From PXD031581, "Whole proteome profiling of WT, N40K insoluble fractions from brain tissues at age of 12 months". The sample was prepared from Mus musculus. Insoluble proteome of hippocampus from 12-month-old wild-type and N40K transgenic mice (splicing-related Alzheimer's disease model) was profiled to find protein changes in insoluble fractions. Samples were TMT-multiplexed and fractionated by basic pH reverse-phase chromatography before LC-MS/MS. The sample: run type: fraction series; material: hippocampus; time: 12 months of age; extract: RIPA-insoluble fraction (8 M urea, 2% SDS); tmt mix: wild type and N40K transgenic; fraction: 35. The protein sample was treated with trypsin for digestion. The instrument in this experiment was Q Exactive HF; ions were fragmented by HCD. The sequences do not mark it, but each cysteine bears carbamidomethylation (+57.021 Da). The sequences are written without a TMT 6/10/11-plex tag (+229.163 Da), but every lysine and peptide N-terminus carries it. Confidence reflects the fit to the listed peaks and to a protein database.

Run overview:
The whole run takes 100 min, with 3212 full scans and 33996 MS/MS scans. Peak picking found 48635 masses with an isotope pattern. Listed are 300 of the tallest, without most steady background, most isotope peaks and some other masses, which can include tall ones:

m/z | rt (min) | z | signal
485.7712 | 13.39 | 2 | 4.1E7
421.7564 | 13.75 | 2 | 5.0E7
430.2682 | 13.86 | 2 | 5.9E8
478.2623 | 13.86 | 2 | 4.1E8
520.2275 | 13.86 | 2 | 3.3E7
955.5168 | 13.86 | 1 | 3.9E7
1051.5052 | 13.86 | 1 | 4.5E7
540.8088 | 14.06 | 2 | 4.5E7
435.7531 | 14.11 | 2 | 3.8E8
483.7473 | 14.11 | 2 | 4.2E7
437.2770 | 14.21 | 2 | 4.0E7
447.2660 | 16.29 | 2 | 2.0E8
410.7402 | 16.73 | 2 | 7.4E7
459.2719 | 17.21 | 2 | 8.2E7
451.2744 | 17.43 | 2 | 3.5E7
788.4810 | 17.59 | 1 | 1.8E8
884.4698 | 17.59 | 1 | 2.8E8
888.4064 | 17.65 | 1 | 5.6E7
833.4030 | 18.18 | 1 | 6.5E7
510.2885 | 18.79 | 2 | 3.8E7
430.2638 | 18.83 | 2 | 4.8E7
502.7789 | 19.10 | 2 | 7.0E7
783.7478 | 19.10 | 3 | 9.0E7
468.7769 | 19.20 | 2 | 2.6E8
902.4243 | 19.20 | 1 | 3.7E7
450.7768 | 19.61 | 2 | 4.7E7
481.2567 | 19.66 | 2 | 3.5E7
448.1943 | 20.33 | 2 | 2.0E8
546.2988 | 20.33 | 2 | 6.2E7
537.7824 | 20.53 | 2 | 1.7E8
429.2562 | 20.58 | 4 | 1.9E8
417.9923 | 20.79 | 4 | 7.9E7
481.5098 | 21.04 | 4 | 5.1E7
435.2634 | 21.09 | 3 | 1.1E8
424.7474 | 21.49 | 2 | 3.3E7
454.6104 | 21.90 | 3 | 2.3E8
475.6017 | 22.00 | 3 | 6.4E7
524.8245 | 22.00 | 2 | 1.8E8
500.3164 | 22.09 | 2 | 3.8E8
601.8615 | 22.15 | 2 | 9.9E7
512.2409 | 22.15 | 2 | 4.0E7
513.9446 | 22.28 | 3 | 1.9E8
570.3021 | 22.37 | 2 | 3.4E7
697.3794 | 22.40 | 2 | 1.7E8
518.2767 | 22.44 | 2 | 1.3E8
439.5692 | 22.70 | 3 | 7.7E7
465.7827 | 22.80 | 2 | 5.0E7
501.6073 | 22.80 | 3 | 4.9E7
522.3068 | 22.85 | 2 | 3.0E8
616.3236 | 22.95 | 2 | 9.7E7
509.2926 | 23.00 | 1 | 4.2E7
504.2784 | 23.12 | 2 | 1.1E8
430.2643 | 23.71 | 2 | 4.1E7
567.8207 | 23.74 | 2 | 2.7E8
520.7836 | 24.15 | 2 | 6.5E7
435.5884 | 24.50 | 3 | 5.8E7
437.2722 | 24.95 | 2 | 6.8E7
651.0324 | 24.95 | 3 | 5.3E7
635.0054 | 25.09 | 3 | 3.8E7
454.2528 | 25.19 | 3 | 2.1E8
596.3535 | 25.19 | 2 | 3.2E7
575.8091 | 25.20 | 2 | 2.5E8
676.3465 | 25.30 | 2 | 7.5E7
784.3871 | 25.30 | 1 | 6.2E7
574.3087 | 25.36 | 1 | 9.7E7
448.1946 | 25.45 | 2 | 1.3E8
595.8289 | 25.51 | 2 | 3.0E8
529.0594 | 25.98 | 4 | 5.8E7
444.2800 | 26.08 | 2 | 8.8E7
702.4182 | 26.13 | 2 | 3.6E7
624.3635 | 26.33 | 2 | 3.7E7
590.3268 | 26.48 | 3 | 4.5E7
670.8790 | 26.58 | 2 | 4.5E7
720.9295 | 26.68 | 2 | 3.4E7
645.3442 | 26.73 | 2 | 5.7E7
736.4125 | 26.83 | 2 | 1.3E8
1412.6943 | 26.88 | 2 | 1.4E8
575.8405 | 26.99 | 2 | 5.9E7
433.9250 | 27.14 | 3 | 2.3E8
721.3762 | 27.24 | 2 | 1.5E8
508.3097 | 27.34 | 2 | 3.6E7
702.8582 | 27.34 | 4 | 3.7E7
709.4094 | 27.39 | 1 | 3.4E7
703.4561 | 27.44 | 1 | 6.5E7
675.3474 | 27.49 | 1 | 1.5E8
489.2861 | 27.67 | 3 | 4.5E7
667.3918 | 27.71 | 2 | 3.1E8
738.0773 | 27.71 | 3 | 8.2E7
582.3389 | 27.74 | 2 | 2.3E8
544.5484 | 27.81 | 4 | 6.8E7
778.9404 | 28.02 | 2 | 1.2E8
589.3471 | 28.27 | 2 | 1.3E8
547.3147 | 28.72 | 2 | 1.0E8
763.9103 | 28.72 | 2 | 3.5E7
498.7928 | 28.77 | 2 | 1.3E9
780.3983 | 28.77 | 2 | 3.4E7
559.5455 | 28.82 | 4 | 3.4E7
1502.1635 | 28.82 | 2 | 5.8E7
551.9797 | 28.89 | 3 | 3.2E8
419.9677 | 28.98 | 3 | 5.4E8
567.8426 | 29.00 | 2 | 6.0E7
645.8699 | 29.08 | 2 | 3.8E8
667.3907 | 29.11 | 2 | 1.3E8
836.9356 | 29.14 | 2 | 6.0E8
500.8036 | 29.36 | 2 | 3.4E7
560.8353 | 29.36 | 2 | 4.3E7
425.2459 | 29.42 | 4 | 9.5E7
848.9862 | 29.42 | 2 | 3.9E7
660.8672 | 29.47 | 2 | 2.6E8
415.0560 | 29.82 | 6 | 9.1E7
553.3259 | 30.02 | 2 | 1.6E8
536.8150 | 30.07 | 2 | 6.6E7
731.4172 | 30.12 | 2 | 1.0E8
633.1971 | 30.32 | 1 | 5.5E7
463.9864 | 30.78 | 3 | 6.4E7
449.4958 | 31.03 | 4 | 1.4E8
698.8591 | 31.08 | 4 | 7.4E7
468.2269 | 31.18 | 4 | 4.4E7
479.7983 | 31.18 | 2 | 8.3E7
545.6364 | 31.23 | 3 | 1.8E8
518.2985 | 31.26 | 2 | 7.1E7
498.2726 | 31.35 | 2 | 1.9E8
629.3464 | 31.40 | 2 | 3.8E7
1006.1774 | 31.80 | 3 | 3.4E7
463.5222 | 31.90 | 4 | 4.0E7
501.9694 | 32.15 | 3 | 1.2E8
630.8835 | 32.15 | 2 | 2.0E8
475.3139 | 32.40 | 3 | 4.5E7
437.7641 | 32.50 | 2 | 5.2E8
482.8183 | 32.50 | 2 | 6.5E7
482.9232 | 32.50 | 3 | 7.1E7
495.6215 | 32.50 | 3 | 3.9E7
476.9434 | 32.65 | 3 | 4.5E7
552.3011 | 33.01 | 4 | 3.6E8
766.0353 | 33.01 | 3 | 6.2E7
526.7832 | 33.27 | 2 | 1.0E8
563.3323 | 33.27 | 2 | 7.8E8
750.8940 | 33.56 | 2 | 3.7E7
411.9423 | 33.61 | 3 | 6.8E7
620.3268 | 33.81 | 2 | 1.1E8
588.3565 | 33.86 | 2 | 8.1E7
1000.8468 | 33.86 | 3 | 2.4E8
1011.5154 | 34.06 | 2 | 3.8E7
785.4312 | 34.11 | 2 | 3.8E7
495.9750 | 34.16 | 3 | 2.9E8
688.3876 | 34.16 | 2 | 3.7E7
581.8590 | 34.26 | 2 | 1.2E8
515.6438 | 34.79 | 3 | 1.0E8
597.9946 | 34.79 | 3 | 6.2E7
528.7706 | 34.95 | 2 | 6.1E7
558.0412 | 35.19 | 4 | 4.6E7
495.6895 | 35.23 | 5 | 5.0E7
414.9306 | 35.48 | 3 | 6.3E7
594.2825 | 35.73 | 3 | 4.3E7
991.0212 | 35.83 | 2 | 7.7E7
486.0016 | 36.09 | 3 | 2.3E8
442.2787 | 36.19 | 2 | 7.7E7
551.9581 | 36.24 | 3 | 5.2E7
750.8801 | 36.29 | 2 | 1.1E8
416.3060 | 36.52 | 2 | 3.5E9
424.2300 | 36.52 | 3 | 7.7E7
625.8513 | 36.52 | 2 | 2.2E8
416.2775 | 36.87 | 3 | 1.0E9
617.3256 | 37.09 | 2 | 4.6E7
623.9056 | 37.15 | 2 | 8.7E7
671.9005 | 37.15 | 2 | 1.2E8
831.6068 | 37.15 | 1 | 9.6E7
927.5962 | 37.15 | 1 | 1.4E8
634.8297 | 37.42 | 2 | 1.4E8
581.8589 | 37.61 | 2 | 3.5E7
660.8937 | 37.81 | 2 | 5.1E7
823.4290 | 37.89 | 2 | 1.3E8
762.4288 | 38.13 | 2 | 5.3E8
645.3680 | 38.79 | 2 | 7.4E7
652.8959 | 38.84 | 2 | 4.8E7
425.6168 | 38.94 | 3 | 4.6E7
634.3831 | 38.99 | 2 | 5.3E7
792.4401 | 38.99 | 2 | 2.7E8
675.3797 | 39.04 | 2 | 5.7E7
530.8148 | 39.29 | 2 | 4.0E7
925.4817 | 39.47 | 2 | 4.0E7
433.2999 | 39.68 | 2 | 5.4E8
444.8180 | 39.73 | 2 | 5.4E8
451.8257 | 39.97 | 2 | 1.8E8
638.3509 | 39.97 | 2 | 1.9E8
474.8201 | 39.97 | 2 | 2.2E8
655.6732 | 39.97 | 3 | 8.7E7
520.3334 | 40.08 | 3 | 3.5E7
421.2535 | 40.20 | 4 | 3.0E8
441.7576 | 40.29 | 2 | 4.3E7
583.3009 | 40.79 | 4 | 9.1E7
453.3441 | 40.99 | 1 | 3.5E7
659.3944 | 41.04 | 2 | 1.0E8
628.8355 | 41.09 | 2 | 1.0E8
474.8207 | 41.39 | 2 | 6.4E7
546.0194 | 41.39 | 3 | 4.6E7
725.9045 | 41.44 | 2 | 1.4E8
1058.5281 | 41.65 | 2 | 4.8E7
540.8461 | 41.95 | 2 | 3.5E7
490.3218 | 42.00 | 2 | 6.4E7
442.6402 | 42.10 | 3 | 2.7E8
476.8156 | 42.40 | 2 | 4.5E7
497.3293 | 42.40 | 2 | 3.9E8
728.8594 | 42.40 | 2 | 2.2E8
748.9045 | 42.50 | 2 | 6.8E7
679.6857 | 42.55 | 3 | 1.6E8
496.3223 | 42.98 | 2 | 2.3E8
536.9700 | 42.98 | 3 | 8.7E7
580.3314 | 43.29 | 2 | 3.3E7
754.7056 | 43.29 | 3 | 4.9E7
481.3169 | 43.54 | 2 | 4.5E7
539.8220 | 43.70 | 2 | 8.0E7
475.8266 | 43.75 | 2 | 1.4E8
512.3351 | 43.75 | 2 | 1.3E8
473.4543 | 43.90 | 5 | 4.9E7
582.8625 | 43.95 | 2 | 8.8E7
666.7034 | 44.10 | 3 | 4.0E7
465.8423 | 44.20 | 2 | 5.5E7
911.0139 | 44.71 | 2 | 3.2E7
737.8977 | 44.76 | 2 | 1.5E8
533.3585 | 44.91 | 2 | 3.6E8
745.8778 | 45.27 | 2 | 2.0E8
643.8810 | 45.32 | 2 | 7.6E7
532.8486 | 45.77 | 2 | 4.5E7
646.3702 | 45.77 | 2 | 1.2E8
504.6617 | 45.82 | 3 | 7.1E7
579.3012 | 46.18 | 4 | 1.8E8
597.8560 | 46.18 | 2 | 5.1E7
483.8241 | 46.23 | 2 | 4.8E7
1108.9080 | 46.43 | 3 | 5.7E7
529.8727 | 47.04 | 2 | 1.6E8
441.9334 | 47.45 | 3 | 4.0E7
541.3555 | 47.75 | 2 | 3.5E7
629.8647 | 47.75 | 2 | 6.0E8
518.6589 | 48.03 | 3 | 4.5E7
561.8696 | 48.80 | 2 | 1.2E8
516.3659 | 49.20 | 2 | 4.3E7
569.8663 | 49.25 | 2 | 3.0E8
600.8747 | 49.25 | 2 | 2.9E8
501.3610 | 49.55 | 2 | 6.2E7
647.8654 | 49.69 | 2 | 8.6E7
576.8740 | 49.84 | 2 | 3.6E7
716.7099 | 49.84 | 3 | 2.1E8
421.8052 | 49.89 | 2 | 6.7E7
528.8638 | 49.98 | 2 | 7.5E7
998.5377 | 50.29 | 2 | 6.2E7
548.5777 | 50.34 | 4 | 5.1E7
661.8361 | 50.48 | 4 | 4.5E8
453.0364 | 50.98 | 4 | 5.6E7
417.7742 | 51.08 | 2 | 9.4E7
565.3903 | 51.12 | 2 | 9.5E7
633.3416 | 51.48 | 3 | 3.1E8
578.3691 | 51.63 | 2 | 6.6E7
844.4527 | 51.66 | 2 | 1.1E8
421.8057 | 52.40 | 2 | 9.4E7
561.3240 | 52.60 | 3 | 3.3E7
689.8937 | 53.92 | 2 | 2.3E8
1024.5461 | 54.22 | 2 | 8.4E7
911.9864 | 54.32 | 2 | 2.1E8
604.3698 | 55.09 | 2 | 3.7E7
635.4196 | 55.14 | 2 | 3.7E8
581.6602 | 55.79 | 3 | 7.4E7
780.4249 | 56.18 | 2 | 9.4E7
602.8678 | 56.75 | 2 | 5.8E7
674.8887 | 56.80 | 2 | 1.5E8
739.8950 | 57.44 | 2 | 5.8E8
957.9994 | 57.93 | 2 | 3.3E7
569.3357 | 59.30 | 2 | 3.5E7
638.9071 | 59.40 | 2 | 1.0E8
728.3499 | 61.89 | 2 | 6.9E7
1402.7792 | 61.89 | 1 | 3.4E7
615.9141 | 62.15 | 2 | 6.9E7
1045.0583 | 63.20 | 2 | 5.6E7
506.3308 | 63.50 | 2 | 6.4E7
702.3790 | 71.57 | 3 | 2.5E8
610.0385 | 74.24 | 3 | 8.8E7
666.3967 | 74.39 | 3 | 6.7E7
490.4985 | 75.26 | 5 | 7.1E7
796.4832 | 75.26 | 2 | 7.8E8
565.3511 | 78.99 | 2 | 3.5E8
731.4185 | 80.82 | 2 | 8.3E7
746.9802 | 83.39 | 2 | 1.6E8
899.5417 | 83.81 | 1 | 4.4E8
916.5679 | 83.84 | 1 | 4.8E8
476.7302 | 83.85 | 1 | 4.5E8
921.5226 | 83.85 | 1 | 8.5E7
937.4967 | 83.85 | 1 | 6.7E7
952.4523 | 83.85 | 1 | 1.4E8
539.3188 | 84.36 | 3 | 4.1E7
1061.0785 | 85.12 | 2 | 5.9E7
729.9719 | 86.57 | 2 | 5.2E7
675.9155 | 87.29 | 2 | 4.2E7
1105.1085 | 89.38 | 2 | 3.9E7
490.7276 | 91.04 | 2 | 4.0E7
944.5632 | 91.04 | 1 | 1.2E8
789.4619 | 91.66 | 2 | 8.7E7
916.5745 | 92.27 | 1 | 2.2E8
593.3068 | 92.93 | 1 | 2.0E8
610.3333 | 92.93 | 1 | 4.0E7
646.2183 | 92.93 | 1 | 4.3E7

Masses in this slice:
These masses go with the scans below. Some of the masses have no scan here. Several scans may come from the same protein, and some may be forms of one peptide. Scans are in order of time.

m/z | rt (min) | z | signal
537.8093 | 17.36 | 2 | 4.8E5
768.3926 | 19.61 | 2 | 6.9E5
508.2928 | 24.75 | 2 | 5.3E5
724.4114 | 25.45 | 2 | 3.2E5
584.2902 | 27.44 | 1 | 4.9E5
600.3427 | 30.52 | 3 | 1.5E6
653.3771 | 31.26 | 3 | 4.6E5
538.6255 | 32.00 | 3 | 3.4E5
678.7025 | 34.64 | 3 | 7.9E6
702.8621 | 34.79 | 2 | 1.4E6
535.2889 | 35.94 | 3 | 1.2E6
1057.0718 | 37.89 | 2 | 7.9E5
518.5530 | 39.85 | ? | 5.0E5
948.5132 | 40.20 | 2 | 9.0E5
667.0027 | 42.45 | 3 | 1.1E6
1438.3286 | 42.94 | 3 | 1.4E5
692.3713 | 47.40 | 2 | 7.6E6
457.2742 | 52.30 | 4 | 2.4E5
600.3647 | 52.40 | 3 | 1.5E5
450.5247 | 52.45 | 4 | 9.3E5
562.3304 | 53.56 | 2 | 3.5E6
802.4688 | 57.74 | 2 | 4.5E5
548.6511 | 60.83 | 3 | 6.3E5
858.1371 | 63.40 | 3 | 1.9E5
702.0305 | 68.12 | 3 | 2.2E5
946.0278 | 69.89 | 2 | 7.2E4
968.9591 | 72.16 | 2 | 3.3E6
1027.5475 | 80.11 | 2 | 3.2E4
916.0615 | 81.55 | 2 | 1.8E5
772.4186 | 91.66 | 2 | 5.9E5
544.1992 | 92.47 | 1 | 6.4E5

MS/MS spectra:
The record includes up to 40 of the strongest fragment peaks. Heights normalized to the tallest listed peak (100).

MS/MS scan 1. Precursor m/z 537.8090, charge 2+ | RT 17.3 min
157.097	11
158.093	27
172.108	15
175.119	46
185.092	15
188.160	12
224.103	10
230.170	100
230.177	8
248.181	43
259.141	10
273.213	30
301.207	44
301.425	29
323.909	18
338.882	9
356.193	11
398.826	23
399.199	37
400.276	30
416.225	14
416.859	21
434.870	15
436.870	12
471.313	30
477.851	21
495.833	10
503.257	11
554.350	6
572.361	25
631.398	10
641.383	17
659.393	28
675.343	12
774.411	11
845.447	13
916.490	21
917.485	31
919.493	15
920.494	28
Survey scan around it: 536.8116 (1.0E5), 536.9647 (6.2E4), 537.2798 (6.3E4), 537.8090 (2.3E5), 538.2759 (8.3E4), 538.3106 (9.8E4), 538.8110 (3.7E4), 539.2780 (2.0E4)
Peptide: AVATSPSGR (very high, 99%)
Source protein: Serine/threonine-protein kinase WNK3 (Wnk3, Q80XP9)
Fragment assignments: internal SP-CO at 157.097 | y1-NH3 at 158.093 | y1 at 175.119 | internal SP at 185.092 | tag ion at 230.170 | a1 at 273.213 | b1 at 301.207 | y4-NH3 at 399.199 | b2 at 400.276 | y4 at 416.225 | b3 at 471.313 | y5 at 503.257 | b4-H2O at 554.350 | b4 at 572.361 | a5 at 631.398 | b5-H2O at 641.383 | b5 at 659.393 | y7 at 675.343 | y8 at 774.411

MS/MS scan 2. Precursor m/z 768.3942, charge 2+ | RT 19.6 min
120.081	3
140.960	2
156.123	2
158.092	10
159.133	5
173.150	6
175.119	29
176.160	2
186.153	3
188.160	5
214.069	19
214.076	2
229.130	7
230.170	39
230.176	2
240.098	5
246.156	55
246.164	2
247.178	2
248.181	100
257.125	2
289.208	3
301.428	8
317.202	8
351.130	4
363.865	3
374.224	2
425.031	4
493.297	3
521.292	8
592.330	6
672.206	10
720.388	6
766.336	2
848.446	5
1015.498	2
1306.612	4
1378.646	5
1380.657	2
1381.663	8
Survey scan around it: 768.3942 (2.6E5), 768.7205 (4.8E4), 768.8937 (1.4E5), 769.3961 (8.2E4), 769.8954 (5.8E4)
Peptide: SGFAQQQQQER (very high, 99%)
Source protein: Pericentrin (Pcnt, P48725)
Fragment assignments: Imm-F at 120.081 | y1-NH3 at 158.092 | y1 at 175.119 | tag ion at 230.170 | a1 at 289.208 | b1 at 317.202 | b2 at 374.224 | a3 at 493.297 | b3 at 521.292 | b4 at 592.330 | b5 at 720.388 | b6 at 848.446 | y8 at 1015.498

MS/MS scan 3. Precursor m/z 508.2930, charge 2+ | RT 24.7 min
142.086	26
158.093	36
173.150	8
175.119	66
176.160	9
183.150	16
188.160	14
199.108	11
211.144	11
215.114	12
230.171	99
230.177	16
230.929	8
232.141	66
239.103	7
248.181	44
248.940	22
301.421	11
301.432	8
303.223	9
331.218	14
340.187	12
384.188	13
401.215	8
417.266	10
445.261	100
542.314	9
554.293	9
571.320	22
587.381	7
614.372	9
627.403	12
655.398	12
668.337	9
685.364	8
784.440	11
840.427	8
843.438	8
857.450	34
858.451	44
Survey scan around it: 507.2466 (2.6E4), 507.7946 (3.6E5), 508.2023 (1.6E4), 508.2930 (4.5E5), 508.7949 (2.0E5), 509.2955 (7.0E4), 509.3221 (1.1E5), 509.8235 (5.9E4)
Peptide: TNPLEGR (very high, 99%)
Source protein: Centrosomal protein of 85 kDa-like (Cep85l, A0A1W2P884)
Fragment assignments: y1-NH3 at 158.093 | y1 at 175.119 | internal PL-CO at 183.150 | internal PL at 211.144 | y2-NH3 at 215.114 | tag ion at 230.171 | y2 at 232.141 | a1 at 303.223 | b1 at 331.218 | internal PLE at 340.187 | a2 at 417.266 | b2 at 445.261 | b3 at 542.314 | y5-NH3 at 554.293 | y5 at 571.320 | a4 at 627.403 | b4 at 655.398 | y6-NH3 at 668.337 | y6 at 685.364 | b5 at 784.440

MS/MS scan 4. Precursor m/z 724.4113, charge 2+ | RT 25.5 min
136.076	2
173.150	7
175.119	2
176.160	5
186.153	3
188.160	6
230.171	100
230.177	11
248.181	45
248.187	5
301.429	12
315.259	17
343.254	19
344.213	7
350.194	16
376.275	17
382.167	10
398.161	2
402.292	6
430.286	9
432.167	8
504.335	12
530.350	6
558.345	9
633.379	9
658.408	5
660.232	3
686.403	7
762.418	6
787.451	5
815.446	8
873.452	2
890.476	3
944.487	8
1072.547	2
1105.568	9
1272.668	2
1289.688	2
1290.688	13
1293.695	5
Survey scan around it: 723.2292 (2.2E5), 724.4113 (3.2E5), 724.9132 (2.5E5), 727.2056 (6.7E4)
Peptide: LSQQEEQK (very high, 99%)
Source protein: Lysine-specific demethylase PHF2 (Phf2, Q9WTU0)
Fragment assignments: tag ion at 230.171 | a1 at 315.259 | b1 at 343.254 | y1 at 376.275 | a2 at 402.292 | b2 at 430.286 | y2 at 504.335 | a3 at 530.350 | b3 at 558.345 | y3 at 633.379 | a4 at 658.408 | b4 at 686.403 | y4 at 762.418 | a5 at 787.451 | b5 at 815.446 | y5-NH3 at 873.452 | y5 at 890.476 | b6 at 944.487 | b7 at 1072.547 | y7 at 1105.568

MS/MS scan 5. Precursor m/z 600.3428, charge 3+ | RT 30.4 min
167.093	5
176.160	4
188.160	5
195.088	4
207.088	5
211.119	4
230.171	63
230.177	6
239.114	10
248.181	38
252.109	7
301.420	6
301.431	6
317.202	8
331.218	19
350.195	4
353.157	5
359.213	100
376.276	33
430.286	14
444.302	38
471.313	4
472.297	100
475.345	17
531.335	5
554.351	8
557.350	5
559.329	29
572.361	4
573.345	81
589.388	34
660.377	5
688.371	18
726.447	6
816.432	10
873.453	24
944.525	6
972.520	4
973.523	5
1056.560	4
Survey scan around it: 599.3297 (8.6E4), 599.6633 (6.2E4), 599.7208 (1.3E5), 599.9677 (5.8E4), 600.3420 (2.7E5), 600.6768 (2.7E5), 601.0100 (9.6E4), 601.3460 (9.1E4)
Peptide: SLEEQGVTHNVK (very high, 99%)
Source protein: NEDD8 ultimate buster 1 (Nub1, P54729)
Fragment assignments: tag ion at 230.171 | b1 at 317.202 | internal THN at 353.157 | y1 at 376.276 | b2 at 430.286 | y2 at 475.345 | a3 at 531.335 | b3 at 559.329 | y3-NH3 at 572.361 | y3 at 589.388 | a4 at 660.377 | b4 at 688.371 | y4 at 726.447 | b5 at 816.432 | b6 at 873.453 | a7 at 944.525 | b7 at 972.520 | b7 13C at 973.523

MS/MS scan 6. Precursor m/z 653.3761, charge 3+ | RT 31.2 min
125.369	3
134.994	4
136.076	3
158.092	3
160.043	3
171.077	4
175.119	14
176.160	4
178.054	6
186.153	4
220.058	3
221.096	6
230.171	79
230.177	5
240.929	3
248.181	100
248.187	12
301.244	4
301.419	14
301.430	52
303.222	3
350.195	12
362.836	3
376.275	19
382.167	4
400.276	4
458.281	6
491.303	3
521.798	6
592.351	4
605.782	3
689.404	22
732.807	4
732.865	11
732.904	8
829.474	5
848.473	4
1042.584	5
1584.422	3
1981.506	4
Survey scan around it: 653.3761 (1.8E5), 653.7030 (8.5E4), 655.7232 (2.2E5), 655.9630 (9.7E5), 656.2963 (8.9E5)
Peptide: RSEGAVVNVQPTDK (high, 90%)
Source protein: Immunoglobulin superfamily member 3 (Igsf3, Q6ZQA6)
Fragment assignments: tag ion at 230.171 | y1 at 376.275 | y2 at 491.303 | b8 2+ at 521.798 | y3 at 592.351 | y4 at 689.404 | b6 at 829.474 | b8 at 1042.584

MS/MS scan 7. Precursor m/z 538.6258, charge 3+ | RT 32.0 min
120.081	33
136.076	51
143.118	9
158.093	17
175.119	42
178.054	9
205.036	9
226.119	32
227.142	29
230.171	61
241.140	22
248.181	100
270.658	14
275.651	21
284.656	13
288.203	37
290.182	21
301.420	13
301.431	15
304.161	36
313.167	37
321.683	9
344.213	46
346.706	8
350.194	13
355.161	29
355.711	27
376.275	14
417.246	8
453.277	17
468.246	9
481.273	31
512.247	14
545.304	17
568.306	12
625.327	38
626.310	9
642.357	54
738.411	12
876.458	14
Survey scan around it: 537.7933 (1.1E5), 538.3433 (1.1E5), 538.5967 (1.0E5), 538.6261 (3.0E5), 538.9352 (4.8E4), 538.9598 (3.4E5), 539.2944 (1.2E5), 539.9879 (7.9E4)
Peptide: NHSGIAYPQELR (very high, 99%)
Source protein: Centrosomal protein of 85 kDa-like (Cep85l, A0A1W2P884)
Fragment assignments: Imm-Y at 136.076 | y1-NH3 at 158.093 | y1 at 175.119 | internal PQ at 226.119 | tag ion at 230.171 | b2 2+ at 241.140 | b3-H2O 2+ at 275.651 | b3 2+ at 284.656 | y2 at 288.203 | b4-H2O 2+ at 304.161 | b4 2+ at 313.167 | y5 2+ at 321.683 | b1 at 344.213 | internal PQE at 355.161 | y3 at 417.246 | a2 at 453.277 | internal PQEL at 468.246 | b2 at 481.273 | y4 at 545.304 | b3 at 568.306 | b4 at 625.327 | y5 at 642.357 | b5 at 738.411 | y7 at 876.458

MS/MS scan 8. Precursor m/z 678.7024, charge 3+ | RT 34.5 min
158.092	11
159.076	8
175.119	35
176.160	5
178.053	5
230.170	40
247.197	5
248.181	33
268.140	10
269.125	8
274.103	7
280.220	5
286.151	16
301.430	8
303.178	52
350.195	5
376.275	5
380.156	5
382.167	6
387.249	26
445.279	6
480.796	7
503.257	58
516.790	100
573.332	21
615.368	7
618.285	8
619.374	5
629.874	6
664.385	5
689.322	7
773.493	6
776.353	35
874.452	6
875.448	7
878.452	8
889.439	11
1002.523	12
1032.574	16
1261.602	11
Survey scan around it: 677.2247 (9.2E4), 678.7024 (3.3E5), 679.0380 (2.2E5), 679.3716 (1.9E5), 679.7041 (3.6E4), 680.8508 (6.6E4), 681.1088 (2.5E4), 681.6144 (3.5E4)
Peptide: KADGSDLISADAEQR (very high, 99%)
Source protein: PEX5-related protein (Pex5l, Q8C437)
Fragment assignments: y1-NH3 at 158.092 | internal SA at 159.076 | y1 at 175.119 | tag ion at 230.170 | internal SAD at 274.103 | y2-NH3 at 286.151 | y2 at 303.178 | b3 2+ at 387.249 | y4 at 503.257 | b6 2+ at 516.790 | b7 2+ at 573.332 | y5 at 618.285 | b8 2+ at 629.874 | b9-H2O 2+ at 664.385 | y6 at 689.322 | b3 at 773.493 | y7 at 776.353 | y8 at 889.439 | y9 at 1002.523 | b6 at 1032.574 | y12 at 1261.602

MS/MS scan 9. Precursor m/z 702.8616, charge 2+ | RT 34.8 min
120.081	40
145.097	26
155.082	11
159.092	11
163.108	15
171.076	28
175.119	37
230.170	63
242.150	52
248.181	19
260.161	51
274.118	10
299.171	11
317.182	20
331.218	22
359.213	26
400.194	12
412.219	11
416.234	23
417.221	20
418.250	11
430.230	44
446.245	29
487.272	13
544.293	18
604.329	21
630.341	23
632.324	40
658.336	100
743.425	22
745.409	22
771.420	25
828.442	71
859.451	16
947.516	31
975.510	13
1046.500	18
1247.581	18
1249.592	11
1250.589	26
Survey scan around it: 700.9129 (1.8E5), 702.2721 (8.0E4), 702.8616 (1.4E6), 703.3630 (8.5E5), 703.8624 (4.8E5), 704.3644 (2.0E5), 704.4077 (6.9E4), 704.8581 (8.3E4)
Peptide: ESWLNENQR (very high, 99%)
Source protein: Spectrin beta chain (Sptbn4, Q8VIE5)
Fragment assignments: Imm-W at 159.092 | y1 at 175.119 | tag ion at 230.170 | a1 at 331.218 | b1 at 359.213 | y3-NH3 at 400.194 | y3 at 417.221 | a2 at 418.250 | b2 at 446.245 | a3 at 604.329 | b3 at 632.324 | b4 at 745.409 | b5 at 859.451 | y8 at 1046.500

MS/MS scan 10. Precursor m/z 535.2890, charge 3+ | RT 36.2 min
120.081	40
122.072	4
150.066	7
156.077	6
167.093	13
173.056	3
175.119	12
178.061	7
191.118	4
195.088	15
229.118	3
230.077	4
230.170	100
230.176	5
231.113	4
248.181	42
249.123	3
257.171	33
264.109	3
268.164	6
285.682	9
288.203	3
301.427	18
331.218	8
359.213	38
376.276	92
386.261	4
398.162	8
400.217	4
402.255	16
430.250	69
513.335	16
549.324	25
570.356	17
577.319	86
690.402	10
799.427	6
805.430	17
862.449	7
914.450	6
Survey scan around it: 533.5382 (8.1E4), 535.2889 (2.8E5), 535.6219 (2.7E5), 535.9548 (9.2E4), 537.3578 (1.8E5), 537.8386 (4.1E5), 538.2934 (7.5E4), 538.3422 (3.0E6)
Peptide: EAFLN[+0.9840]GGDGHK (very high, 99%)
Source protein: Cell adhesion molecule 4 (Cadm4, Q8R464)
Fragment assignments: Imm-F at 120.081 | internal GH-CO at 167.093 | internal N[+0.9840]G at 173.056 | internal GH at 195.088 | internal LN[+0.9840] at 229.118 | internal N[+0.9840]GG at 230.077 | tag ion at 230.170 | y2 2+ at 257.171 | y3 2+ at 285.682 | a1 at 331.218 | b1 at 359.213 | y1 at 376.276 | y6 2+ at 400.217 | a2 at 402.255 | b2 at 430.250 | y2 at 513.335 | a3 at 549.324 | y3 at 570.356 | b3 at 577.319 | b4 at 690.402 | y6 at 799.427 | b5 at 805.430 | b6 at 862.449 | y7 at 914.450

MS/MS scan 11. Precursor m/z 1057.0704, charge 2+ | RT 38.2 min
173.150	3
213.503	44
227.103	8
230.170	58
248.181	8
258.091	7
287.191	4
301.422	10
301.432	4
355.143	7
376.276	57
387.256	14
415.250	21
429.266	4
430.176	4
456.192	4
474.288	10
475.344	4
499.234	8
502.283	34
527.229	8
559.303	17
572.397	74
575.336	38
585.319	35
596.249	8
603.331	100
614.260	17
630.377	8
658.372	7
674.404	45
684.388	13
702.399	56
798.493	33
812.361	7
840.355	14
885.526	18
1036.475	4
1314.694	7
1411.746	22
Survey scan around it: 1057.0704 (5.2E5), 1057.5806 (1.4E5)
Peptide: GQSTVPPCTASPEPVK (very high, 99%)
Source protein: Microtubule-associated protein 4 (Map4, P27546)
Fragment assignments: internal PE at 227.103 | tag ion at 230.170 | internal PC at 258.091 | b1 at 287.191 | internal PPC at 355.143 | y1 at 376.276 | a2 at 387.256 | b2 at 415.250 | internal PCTA at 430.176 | internal PPCT at 456.192 | a3 at 474.288 | y2 at 475.344 | b3 at 502.283 | internal PPCTA at 527.229 | y3 at 572.397 | a4 at 575.336 | b4-H2O at 585.319 | b4 at 603.331 | internal PPCTAS at 614.260 | a5 at 674.404 | b5-H2O at 684.388 | b5 at 702.399 | y5 at 798.493 | y6 at 885.526 | y10 at 1314.694 | y11 at 1411.746

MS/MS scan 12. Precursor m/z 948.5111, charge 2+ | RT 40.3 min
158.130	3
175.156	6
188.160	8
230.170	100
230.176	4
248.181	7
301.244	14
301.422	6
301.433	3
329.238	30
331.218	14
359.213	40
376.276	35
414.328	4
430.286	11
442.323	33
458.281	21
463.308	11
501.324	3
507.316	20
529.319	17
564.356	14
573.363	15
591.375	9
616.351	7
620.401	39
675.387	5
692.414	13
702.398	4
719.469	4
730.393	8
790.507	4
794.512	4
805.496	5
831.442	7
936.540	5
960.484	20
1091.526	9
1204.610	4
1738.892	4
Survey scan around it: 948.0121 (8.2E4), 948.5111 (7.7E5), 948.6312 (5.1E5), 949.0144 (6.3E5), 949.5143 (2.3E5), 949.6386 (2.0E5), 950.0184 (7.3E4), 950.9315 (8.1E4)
Peptide: EVASNTEMIQTSK (very high, 99%)
Source protein: Keratin, type I cytoskeletal 15 (Krt15, Q61414) (or a close relative), a common contaminant
Fragment assignments: tag ion at 230.170 | a1 at 331.218 | b1 at 359.213 | y1 at 376.276 | a2 at 430.286 | b2 at 458.281 | y2 at 463.308 | a3 at 501.324 | b3 at 529.319 | y3 at 564.356 | b4 at 616.351 | y4-NH3 at 675.387 | y4 at 692.414 | a5 at 702.398 | b5 at 730.393 | y5 at 805.496 | b6 at 831.442 | y6 at 936.540 | b7 at 960.484 | b8 at 1091.526 | b9 at 1204.610

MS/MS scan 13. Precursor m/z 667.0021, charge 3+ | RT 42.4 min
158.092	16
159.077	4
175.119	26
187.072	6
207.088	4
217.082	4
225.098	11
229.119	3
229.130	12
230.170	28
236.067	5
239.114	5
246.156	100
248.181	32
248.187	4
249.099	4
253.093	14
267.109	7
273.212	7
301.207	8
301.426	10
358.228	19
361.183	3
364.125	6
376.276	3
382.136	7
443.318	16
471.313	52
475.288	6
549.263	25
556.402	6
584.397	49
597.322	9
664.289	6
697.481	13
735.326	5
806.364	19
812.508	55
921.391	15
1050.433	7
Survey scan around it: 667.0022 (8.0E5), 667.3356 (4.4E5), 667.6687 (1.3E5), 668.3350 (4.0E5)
Peptide: AGLLLDHEDAADTSDAR (very high, 99%)
Source protein: Pericentrin (Pcnt, P48725)
Fragment assignments: y1-NH3 at 158.092 | internal DA-CO at 159.077 | y1 at 175.119 | internal DA at 187.072 | internal DT at 217.082 | internal DH-CO at 225.098 | internal LD at 229.119 | y2-NH3 at 229.130 | tag ion at 230.170 | internal HE-CO at 239.114 | y2 at 246.156 | internal HE-H2O at 249.099 | internal DH at 253.093 | internal HE at 267.109 | a1 at 273.212 | b1 at 301.207 | b2 at 358.228 | y3 at 361.183 | internal DHE-H2O at 364.125 | internal DHE at 382.136 | a3 at 443.318 | b3 at 471.313 | b7 2+ at 475.288 | y5 at 549.263 | a4 at 556.402 | b4 at 584.397 | b9 2+ at 597.322 | y6 at 664.289 | b5 at 697.481 | y7 at 735.326 | y8 at 806.364 | b6 at 812.508 | y9 at 921.391 | y10 at 1050.433

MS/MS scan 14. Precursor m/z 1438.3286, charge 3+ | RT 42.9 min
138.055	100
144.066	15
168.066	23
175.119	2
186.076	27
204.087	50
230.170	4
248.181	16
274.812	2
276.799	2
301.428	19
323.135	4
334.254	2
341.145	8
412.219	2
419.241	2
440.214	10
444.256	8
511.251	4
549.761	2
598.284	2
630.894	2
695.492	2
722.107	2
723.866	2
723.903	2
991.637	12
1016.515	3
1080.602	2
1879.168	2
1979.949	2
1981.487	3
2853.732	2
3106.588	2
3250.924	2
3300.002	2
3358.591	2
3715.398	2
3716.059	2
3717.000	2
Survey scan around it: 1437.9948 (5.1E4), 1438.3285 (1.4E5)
Peptide: unassigned

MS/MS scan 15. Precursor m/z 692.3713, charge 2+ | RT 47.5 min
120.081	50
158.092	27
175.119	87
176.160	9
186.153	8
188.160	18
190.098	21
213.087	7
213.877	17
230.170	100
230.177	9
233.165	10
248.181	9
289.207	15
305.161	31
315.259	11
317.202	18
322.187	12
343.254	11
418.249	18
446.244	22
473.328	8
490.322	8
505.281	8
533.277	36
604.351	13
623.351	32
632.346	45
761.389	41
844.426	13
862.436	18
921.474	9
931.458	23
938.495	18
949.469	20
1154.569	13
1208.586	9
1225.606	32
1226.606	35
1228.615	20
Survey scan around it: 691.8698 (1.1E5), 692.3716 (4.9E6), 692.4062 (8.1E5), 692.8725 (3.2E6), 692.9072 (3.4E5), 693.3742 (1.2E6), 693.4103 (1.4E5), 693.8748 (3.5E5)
Peptide: SESVETSLFR (very high, 99%)
Source protein: Signal-induced proliferation-associated 1-like protein 2 (Sipa1l2, Q80TE4)
Fragment assignments: Imm-F at 120.081 | y1-NH3 at 158.092 | y1 at 175.119 | tag ion at 230.170 | a1 at 289.207 | y2-NH3 at 305.161 | b1 at 317.202 | y2 at 322.187 | a2 at 418.249 | b2 at 446.244 | a3 at 505.281 | b3 at 533.277 | a4 at 604.351 | y5 at 623.351 | b4 at 632.346 | b5 at 761.389 | b6-H2O at 844.426 | b6 at 862.436 | y8-NH3 at 921.474 | b7-H2O at 931.458 | y8 at 938.495 | b7 at 949.469

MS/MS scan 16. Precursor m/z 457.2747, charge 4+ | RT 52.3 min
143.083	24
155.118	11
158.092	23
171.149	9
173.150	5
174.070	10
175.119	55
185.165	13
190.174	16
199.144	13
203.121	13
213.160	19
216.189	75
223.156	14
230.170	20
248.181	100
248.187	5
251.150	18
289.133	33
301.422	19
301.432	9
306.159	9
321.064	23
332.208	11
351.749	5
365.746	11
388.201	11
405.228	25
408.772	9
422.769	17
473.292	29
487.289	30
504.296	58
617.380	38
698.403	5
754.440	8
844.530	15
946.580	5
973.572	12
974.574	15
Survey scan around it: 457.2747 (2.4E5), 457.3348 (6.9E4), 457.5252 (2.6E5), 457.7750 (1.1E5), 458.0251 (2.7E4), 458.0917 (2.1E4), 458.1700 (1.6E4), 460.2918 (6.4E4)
Peptide: unassigned

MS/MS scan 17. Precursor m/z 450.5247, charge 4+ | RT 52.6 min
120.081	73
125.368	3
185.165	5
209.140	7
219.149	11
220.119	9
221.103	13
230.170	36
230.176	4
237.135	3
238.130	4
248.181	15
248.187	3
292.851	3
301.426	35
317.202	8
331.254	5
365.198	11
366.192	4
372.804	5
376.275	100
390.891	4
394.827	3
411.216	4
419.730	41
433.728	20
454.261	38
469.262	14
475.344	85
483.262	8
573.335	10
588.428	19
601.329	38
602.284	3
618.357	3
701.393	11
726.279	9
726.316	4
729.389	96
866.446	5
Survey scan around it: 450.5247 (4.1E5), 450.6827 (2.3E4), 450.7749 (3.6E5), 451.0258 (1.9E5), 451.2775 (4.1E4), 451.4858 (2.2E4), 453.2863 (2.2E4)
Peptide: SHFQHVFVIVK (very high, 99%)
Source protein: Signal-induced proliferation-associated 1-like protein 2 (Sipa1l2, Q80TE4)
Fragment assignments: Imm-F at 120.081 | internal HV-CO at 209.140 | tag ion at 230.170 | internal HV at 237.135 | b1 at 317.202 | b4 2+ at 365.198 | y1 at 376.275 | b5 2+ at 433.728 | b2 at 454.261 | y2 at 475.344 | b6 2+ at 483.262 | a3 at 573.335 | y3 at 588.428 | b3 at 601.329 | a4 at 701.393 | b4 at 729.389 | b5 at 866.446

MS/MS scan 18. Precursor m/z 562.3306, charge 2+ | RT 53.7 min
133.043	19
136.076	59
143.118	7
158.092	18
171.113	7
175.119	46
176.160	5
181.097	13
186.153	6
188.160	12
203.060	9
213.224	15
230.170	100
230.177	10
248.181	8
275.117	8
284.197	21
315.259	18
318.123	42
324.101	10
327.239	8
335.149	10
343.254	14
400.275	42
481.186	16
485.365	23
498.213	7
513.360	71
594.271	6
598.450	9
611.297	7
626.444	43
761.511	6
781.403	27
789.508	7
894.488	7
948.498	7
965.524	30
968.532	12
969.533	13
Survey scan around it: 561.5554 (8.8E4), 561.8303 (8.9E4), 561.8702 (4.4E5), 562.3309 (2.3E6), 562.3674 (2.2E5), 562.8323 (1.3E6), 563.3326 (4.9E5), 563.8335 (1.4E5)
Peptide: IGILYCR (very high, 99%)
Source protein: Signal-induced proliferation-associated 1-like protein 2 (Sipa1l2, Q80TE4)
Fragment assignments: Imm-C(cam) at 133.043 | Imm-Y at 136.076 | internal GI-CO at 143.118 | y1-NH3 at 158.092 | internal GI at 171.113 | y1 at 175.119 | tag ion at 230.170 | internal GIL at 284.197 | a1 at 315.259 | y2-NH3 at 318.123 | internal YC at 324.101 | y2 at 335.149 | b1 at 343.254 | b2 at 400.275 | y3-NH3 at 481.186 | a3 at 485.365 | y3 at 498.213 | b3 at 513.360 | y4-NH3 at 594.271 | a4 at 598.450 | y4 at 611.297 | b4 at 626.444 | a5 at 761.511 | y6 at 781.403 | b5 at 789.508

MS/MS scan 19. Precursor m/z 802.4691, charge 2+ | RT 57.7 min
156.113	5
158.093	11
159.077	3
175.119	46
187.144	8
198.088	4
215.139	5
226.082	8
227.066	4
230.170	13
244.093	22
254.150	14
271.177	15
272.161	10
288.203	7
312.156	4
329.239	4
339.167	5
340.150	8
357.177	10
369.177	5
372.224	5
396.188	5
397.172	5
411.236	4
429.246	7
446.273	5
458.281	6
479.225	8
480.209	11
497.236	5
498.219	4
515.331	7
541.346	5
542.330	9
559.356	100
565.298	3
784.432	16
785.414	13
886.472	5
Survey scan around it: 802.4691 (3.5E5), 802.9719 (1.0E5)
Peptide: VELEADLQTK (high, 90%)
Source protein: RILP-like protein 1 (Rilpl1, Q9JJC6)
Fragment assignments: tag ion at 230.170 | b1 at 329.239 | b2 at 458.281 | b6 at 886.472

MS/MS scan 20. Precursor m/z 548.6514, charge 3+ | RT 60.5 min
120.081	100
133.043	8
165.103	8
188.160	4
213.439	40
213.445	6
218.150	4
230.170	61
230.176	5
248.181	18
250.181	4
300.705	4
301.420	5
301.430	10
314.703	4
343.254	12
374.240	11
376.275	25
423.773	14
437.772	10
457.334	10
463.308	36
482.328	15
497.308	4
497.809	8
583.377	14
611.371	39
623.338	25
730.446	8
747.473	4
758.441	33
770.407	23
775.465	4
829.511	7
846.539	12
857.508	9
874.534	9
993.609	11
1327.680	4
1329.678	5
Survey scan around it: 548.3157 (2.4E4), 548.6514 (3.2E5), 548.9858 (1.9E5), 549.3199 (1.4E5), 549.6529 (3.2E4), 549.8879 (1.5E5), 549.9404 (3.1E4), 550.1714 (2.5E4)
Peptide: LREFVFCSK (very high, 99%)
Source protein: Large ribosomal subunit protein bL35m (Mrpl35, Q9CQL6)
Fragment assignments: Imm-F at 120.081 | Imm-C(cam) at 133.043 | tag ion at 230.170 | b2 2+ at 250.181 | b3 2+ at 314.703 | b1 at 343.254 | y1 at 376.275 | b5 2+ at 437.772 | y2 at 463.308 | b2-NH3 at 482.328 | b3-NH3 at 611.371 | y3 at 623.338 | a4 at 747.473 | b4-NH3 at 758.441 | y4 at 770.407 | b4 at 775.465 | a5 at 846.539 | b5-NH3 at 857.508 | b5 at 874.534

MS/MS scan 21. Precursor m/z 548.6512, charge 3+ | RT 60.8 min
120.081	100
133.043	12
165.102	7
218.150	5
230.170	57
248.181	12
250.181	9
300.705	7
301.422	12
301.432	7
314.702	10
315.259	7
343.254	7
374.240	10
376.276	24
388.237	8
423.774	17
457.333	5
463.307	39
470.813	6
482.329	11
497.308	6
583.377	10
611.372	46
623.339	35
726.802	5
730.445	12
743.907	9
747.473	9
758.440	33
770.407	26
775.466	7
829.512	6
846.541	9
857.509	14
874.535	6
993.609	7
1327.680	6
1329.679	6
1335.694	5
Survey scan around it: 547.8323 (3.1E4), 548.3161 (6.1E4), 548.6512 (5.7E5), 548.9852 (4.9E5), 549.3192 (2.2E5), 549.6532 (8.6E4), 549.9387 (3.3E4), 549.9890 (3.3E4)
Same precursor as scan 20 and at about the same time. The peaks in common include that scan's b2 2+, b3 2+, b4, b5, y1, y2, y3 and y4.
Peptide: LREFVFCSK (very high, 99%)
Source protein: Large ribosomal subunit protein bL35m (Mrpl35, Q9CQL6)
Fragment assignments: Imm-F at 120.081 | Imm-C(cam) at 133.043 | tag ion at 230.170 | b2 2+ at 250.181 | b3 2+ at 314.702 | a1 at 315.259 | b1 at 343.254 | y1 at 376.276 | b4 2+ at 388.237 | y2 at 463.307 | b2-NH3 at 482.329 | b3-NH3 at 611.372 | y3 at 623.339 | a4 at 747.473 | b4-NH3 at 758.440 | y4 at 770.407 | b4 at 775.466 | a5 at 846.541 | b5-NH3 at 857.509 | b5 at 874.535

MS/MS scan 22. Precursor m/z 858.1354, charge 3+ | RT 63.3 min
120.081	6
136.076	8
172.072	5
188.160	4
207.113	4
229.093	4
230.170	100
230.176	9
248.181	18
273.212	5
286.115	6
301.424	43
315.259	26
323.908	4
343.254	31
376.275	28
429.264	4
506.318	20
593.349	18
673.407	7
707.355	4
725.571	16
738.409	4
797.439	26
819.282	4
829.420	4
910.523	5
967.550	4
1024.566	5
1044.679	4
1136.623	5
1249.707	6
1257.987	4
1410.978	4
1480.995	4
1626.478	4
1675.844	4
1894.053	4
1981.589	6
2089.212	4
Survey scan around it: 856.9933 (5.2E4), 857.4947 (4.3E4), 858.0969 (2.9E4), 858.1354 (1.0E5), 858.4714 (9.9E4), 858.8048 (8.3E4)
Peptide: IYSFGLGGNGQLGTGSTSNRK (very high, 99%)
Source protein: Probable E3 ubiquitin-protein ligase HERC4 (Herc4, Q6PAV2)
Fragment assignments: Imm-F at 120.081 | Imm-Y at 136.076 | internal GN at 172.072 | internal GGN at 229.093 | tag ion at 230.170 | internal GGNG at 286.115 | a1 at 315.259 | b1 at 343.254 | y1 at 376.275 | b2 at 506.318 | b3 at 593.349 | b5 at 797.439 | b6 at 910.523 | b7 at 967.550 | b8 at 1024.566 | y9 at 1136.623 | y10 at 1249.707

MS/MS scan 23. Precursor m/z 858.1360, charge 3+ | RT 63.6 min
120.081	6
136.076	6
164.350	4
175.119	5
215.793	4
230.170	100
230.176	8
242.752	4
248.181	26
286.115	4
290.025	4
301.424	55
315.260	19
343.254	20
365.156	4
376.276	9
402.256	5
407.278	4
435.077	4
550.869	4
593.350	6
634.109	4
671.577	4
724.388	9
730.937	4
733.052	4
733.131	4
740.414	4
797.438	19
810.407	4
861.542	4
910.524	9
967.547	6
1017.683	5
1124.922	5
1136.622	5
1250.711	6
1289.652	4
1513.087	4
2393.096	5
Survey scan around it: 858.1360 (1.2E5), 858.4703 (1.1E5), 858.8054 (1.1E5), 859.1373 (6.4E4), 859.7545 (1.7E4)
Same precursor as scan 22 and at about the same time. Shared peaks include that scan's b1, b3, b5, b6, b7, y1 and y9.
Peptide: IYSFGLGGNGQLGTGSTSNRK (high, 90%)
Source protein: Probable E3 ubiquitin-protein ligase HERC4 (Herc4, Q6PAV2)
Fragment assignments: Imm-F at 120.081 | Imm-Y at 136.076 | tag ion at 230.170 | internal GGNG at 286.115 | a1 at 315.260 | b1 at 343.254 | y1 at 376.276 | b3 at 593.350 | b4 at 740.414 | b5 at 797.438 | b6 at 910.524 | b7 at 967.547 | y9 at 1136.622

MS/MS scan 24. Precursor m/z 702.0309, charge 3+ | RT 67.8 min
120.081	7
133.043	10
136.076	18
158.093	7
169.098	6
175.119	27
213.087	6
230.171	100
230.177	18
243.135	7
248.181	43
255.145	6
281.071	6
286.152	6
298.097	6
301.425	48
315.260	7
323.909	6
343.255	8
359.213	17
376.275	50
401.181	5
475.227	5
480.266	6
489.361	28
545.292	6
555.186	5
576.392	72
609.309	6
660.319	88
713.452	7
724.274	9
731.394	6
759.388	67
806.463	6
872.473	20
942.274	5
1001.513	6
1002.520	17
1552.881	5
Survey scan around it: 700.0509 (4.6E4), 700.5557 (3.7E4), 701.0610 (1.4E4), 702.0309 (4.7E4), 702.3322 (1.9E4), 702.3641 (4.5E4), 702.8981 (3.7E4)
Peptide: EWDVLETECHSLK (very high, 99%)
Source protein: Sarcolemmal membrane-associated protein (Slmap, Q3URD3)
Fragment assignments: Imm-C(cam) at 133.043 | tag ion at 230.171 | internal LE at 243.135 | internal CH at 298.097 | b1 at 359.213 | y1 at 376.275 | internal WDV at 401.181 | y2 at 489.361 | b2 at 545.292 | y3 at 576.392 | b3 at 660.319 | y4 at 713.452 | a4 at 731.394 | b4 at 759.388 | b5 at 872.473 | b6 at 1001.513 | y6 at 1002.520

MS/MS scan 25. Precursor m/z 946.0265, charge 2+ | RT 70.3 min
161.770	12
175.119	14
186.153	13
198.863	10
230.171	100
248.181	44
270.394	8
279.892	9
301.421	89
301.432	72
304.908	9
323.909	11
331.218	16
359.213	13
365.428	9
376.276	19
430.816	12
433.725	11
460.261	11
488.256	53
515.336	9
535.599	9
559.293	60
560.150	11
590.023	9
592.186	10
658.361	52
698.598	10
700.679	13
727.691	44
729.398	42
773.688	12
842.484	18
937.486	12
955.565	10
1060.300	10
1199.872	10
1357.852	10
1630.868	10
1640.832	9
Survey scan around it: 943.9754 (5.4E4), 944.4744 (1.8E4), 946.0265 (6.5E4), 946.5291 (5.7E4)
Peptide: EEAVALLTSEENK (very high, 99%)
Source protein: E3 ubiquitin-protein ligase PDZRN3 (Pdzrn3, Q69ZS0)
Fragment assignments: tag ion at 230.171 | a1 at 331.218 | b1 at 359.213 | y1 at 376.276 | a2 at 460.261 | b2 at 488.256 | b3 at 559.293 | b4 at 658.361 | b5 at 729.398 | b6 at 842.484 | b7 at 955.565

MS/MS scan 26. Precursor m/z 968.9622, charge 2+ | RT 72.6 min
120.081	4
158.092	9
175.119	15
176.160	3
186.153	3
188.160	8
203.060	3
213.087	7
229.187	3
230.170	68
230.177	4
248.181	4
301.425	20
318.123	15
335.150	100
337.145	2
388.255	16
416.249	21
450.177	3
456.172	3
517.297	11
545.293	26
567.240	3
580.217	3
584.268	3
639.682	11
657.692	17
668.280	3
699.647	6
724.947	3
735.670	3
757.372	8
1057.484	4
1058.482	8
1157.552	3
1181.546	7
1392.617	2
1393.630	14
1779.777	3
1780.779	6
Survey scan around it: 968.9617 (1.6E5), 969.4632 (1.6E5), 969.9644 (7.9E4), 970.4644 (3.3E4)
Peptide: WEPDENGVIAFDCR (very high, 99%)
Source protein: Voltage-dependent calcium channel subunit alpha-2/delta-3 (Cacna2d3, Q9Z1L5)
Fragment assignments: Imm-F at 120.081 | y1-NH3 at 158.092 | y1 at 175.119 | internal PD at 213.087 | tag ion at 230.170 | y2-NH3 at 318.123 | y2 at 335.150 | a1 at 388.255 | b1 at 416.249 | y3 at 450.177 | internal PDEN at 456.172 | a2 at 517.297 | b2 at 545.293 | y4-NH3 at 580.217 | y5 at 668.280 | b4 at 757.372 | b7 at 1057.484 | y12 at 1392.617

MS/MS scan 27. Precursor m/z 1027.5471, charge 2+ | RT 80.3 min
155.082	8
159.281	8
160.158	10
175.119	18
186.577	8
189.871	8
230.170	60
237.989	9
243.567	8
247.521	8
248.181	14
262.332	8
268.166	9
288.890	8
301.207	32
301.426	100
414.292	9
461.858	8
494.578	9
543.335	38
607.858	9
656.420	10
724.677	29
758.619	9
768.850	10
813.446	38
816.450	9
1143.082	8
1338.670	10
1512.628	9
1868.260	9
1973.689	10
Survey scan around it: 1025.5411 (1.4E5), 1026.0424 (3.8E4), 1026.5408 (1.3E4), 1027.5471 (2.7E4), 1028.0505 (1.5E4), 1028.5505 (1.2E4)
Peptide: ALELCAGPAEPGLLEER (very high, 98%)
Source protein: Nanos homolog 1 (Nanos1, Q80WY3)
Fragment assignments: y1 at 175.119 | tag ion at 230.170 | internal PGL at 268.166 | b1 at 301.207 | b2 at 414.292 | b3 at 543.335 | b4 at 656.420 | y7 at 813.446 | b5 at 816.450

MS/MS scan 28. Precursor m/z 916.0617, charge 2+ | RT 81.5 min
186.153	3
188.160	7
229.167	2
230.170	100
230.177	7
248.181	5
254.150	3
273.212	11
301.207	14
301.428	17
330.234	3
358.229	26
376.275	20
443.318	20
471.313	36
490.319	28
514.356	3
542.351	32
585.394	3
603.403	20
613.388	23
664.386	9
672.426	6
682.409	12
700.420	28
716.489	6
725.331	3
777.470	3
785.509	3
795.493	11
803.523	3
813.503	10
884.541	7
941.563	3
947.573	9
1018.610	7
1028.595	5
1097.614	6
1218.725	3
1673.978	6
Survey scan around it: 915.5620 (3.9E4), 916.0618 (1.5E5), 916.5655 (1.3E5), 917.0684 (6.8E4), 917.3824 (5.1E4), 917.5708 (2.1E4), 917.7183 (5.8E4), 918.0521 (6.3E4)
Peptide: AGLAASIAGSSIINK (very high, 99%)
Source protein: Diacylglycerol kinase eta (Dgkh, D3YXJ0)
Fragment assignments: tag ion at 230.170 | a1 at 273.212 | b1 at 301.207 | a2 at 330.234 | b2 at 358.229 | y1 at 376.275 | a3 at 443.318 | b3 at 471.313 | y2 at 490.319 | a4 at 514.356 | b4 at 542.351 | y3-H2O at 585.394 | y3 at 603.403 | b5 at 613.388 | a6 at 672.426 | b6-H2O at 682.409 | b6 at 700.420 | y4 at 716.489 | y5-H2O at 785.509 | b7-H2O at 795.493 | y5 at 803.523 | b7 at 813.503 | b8 at 884.541 | b9 at 941.563 | y7 at 947.573 | y8 at 1018.610 | b10 at 1028.595 | b11-H2O at 1097.614 | y10 at 1218.725

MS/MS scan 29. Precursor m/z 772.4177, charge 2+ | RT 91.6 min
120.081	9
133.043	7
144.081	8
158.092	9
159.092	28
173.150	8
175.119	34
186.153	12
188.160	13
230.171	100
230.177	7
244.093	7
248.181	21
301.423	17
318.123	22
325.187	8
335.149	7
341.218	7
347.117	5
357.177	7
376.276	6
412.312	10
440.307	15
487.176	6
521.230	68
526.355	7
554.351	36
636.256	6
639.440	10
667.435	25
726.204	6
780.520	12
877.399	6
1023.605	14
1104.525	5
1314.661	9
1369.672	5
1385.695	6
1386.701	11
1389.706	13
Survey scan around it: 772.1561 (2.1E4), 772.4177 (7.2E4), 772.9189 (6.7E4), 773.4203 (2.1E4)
Peptide: PLNLLQDWCR (very high, 99%)
Source protein: Paraneoplastic antigen Ma3 homolog (Pnma3, Q8JZW8)
Fragment assignments: Imm-C(cam) at 133.043 | y1-NH3 at 158.092 | Imm-W at 159.092 | y1 at 175.119 | tag ion at 230.171 | internal QD at 244.093 | y2-NH3 at 318.123 | y2 at 335.149 | internal LNL at 341.218 | internal WC at 347.117 | internal LQD at 357.177 | a2 at 412.312 | b2 at 440.307 | y3 at 521.230 | a3 at 526.355 | b3 at 554.351 | y4 at 636.256 | a4 at 639.440 | b4 at 667.435 | b5 at 780.520 | y6 at 877.399 | b7 at 1023.605 | y8 at 1104.525

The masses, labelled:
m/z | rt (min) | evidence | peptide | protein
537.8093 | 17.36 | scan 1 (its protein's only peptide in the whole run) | AVATSPSGR | Wnk3 (rests on one peptide)
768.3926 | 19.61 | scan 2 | SGFAQQQQQER | Pcnt
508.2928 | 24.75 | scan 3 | TNPLEGR | Cep85l
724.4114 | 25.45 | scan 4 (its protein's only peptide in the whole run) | LSQQEEQK | Phf2 (rests on one peptide)
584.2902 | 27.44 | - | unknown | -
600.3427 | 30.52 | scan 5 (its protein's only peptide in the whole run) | SLEEQGVTHNVK | Nub1 (rests on one peptide)
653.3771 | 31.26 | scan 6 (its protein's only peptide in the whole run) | RSEGAVVNVQPTDK | Igsf3 (rests on one peptide)
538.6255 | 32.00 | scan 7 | NHSGIAYPQELR | Cep85l
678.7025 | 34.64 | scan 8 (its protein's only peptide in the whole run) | KADGSDLISADAEQR | Pex5l (rests on one peptide)
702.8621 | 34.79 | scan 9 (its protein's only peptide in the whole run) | ESWLNENQR | Sptbn4 (rests on one peptide)
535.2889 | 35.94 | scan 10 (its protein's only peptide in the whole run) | EAFLN[+0.9840]GGDGHK | Cadm4 (rests on one peptide)
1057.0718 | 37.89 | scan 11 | GQSTVPPCTASPEPVK | Map4
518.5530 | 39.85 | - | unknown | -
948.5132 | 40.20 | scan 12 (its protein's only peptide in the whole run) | EVASNTEMIQTSK | Krt15 (or a close relative), a contaminant (rests on one peptide)
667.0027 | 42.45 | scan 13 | AGLLLDHEDAADTSDAR | Pcnt
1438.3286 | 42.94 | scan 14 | unknown | -
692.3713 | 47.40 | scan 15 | SESVETSLFR | Sipa1l2
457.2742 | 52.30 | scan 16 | unknown | -
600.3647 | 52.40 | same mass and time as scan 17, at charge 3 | SHFQHVFVIVK | Sipa1l2
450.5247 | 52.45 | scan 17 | SHFQHVFVIVK | Sipa1l2
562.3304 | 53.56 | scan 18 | IGILYCR | Sipa1l2
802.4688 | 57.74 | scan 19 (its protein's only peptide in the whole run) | VELEADLQTK | Rilpl1 (rests on one peptide)
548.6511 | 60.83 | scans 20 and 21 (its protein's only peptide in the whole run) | LREFVFCSK | Mrpl35 (rests on one peptide)
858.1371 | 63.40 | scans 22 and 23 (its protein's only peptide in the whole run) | IYSFGLGGNGQLGTGSTSNRK | Herc4 (rests on one peptide)
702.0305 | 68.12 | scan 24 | EWDVLETECHSLK | Slmap
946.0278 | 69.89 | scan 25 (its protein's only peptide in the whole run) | EEAVALLTSEENK | Pdzrn3 (rests on one peptide)
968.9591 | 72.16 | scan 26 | WEPDENGVIAFDCR | Cacna2d3
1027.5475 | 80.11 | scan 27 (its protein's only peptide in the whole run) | ALELCAGPAEPGLLEER | Nanos1 (rests on one peptide)
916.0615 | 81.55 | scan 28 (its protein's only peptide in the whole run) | AGLAASIAGSSIINK | Dgkh (rests on one peptide)
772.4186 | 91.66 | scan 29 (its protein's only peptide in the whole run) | PLNLLQDWCR | Pnma3 (rests on one peptide)
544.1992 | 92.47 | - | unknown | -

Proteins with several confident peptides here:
- Scans 2 and 13: 2 peptides of Pericentrin (Pcnt, P48725). These scans cover residues 379-389 and 961-977 of its 2898 residues.
- Scans 3 and 7: 2 peptides of Centrosomal protein of 85 kDa-like (Cep85l, A0A1W2P884). These scans cover residues 169-180 and 306-312 of its 806 residues.
- Scans 15, 17 and 18: 3 peptides of Signal-induced proliferation-associated 1-like protein 2 (Sipa1l2, Q80TE4). These scans cover residues 285-294, 610-616 and 727-737 of its 1722 residues.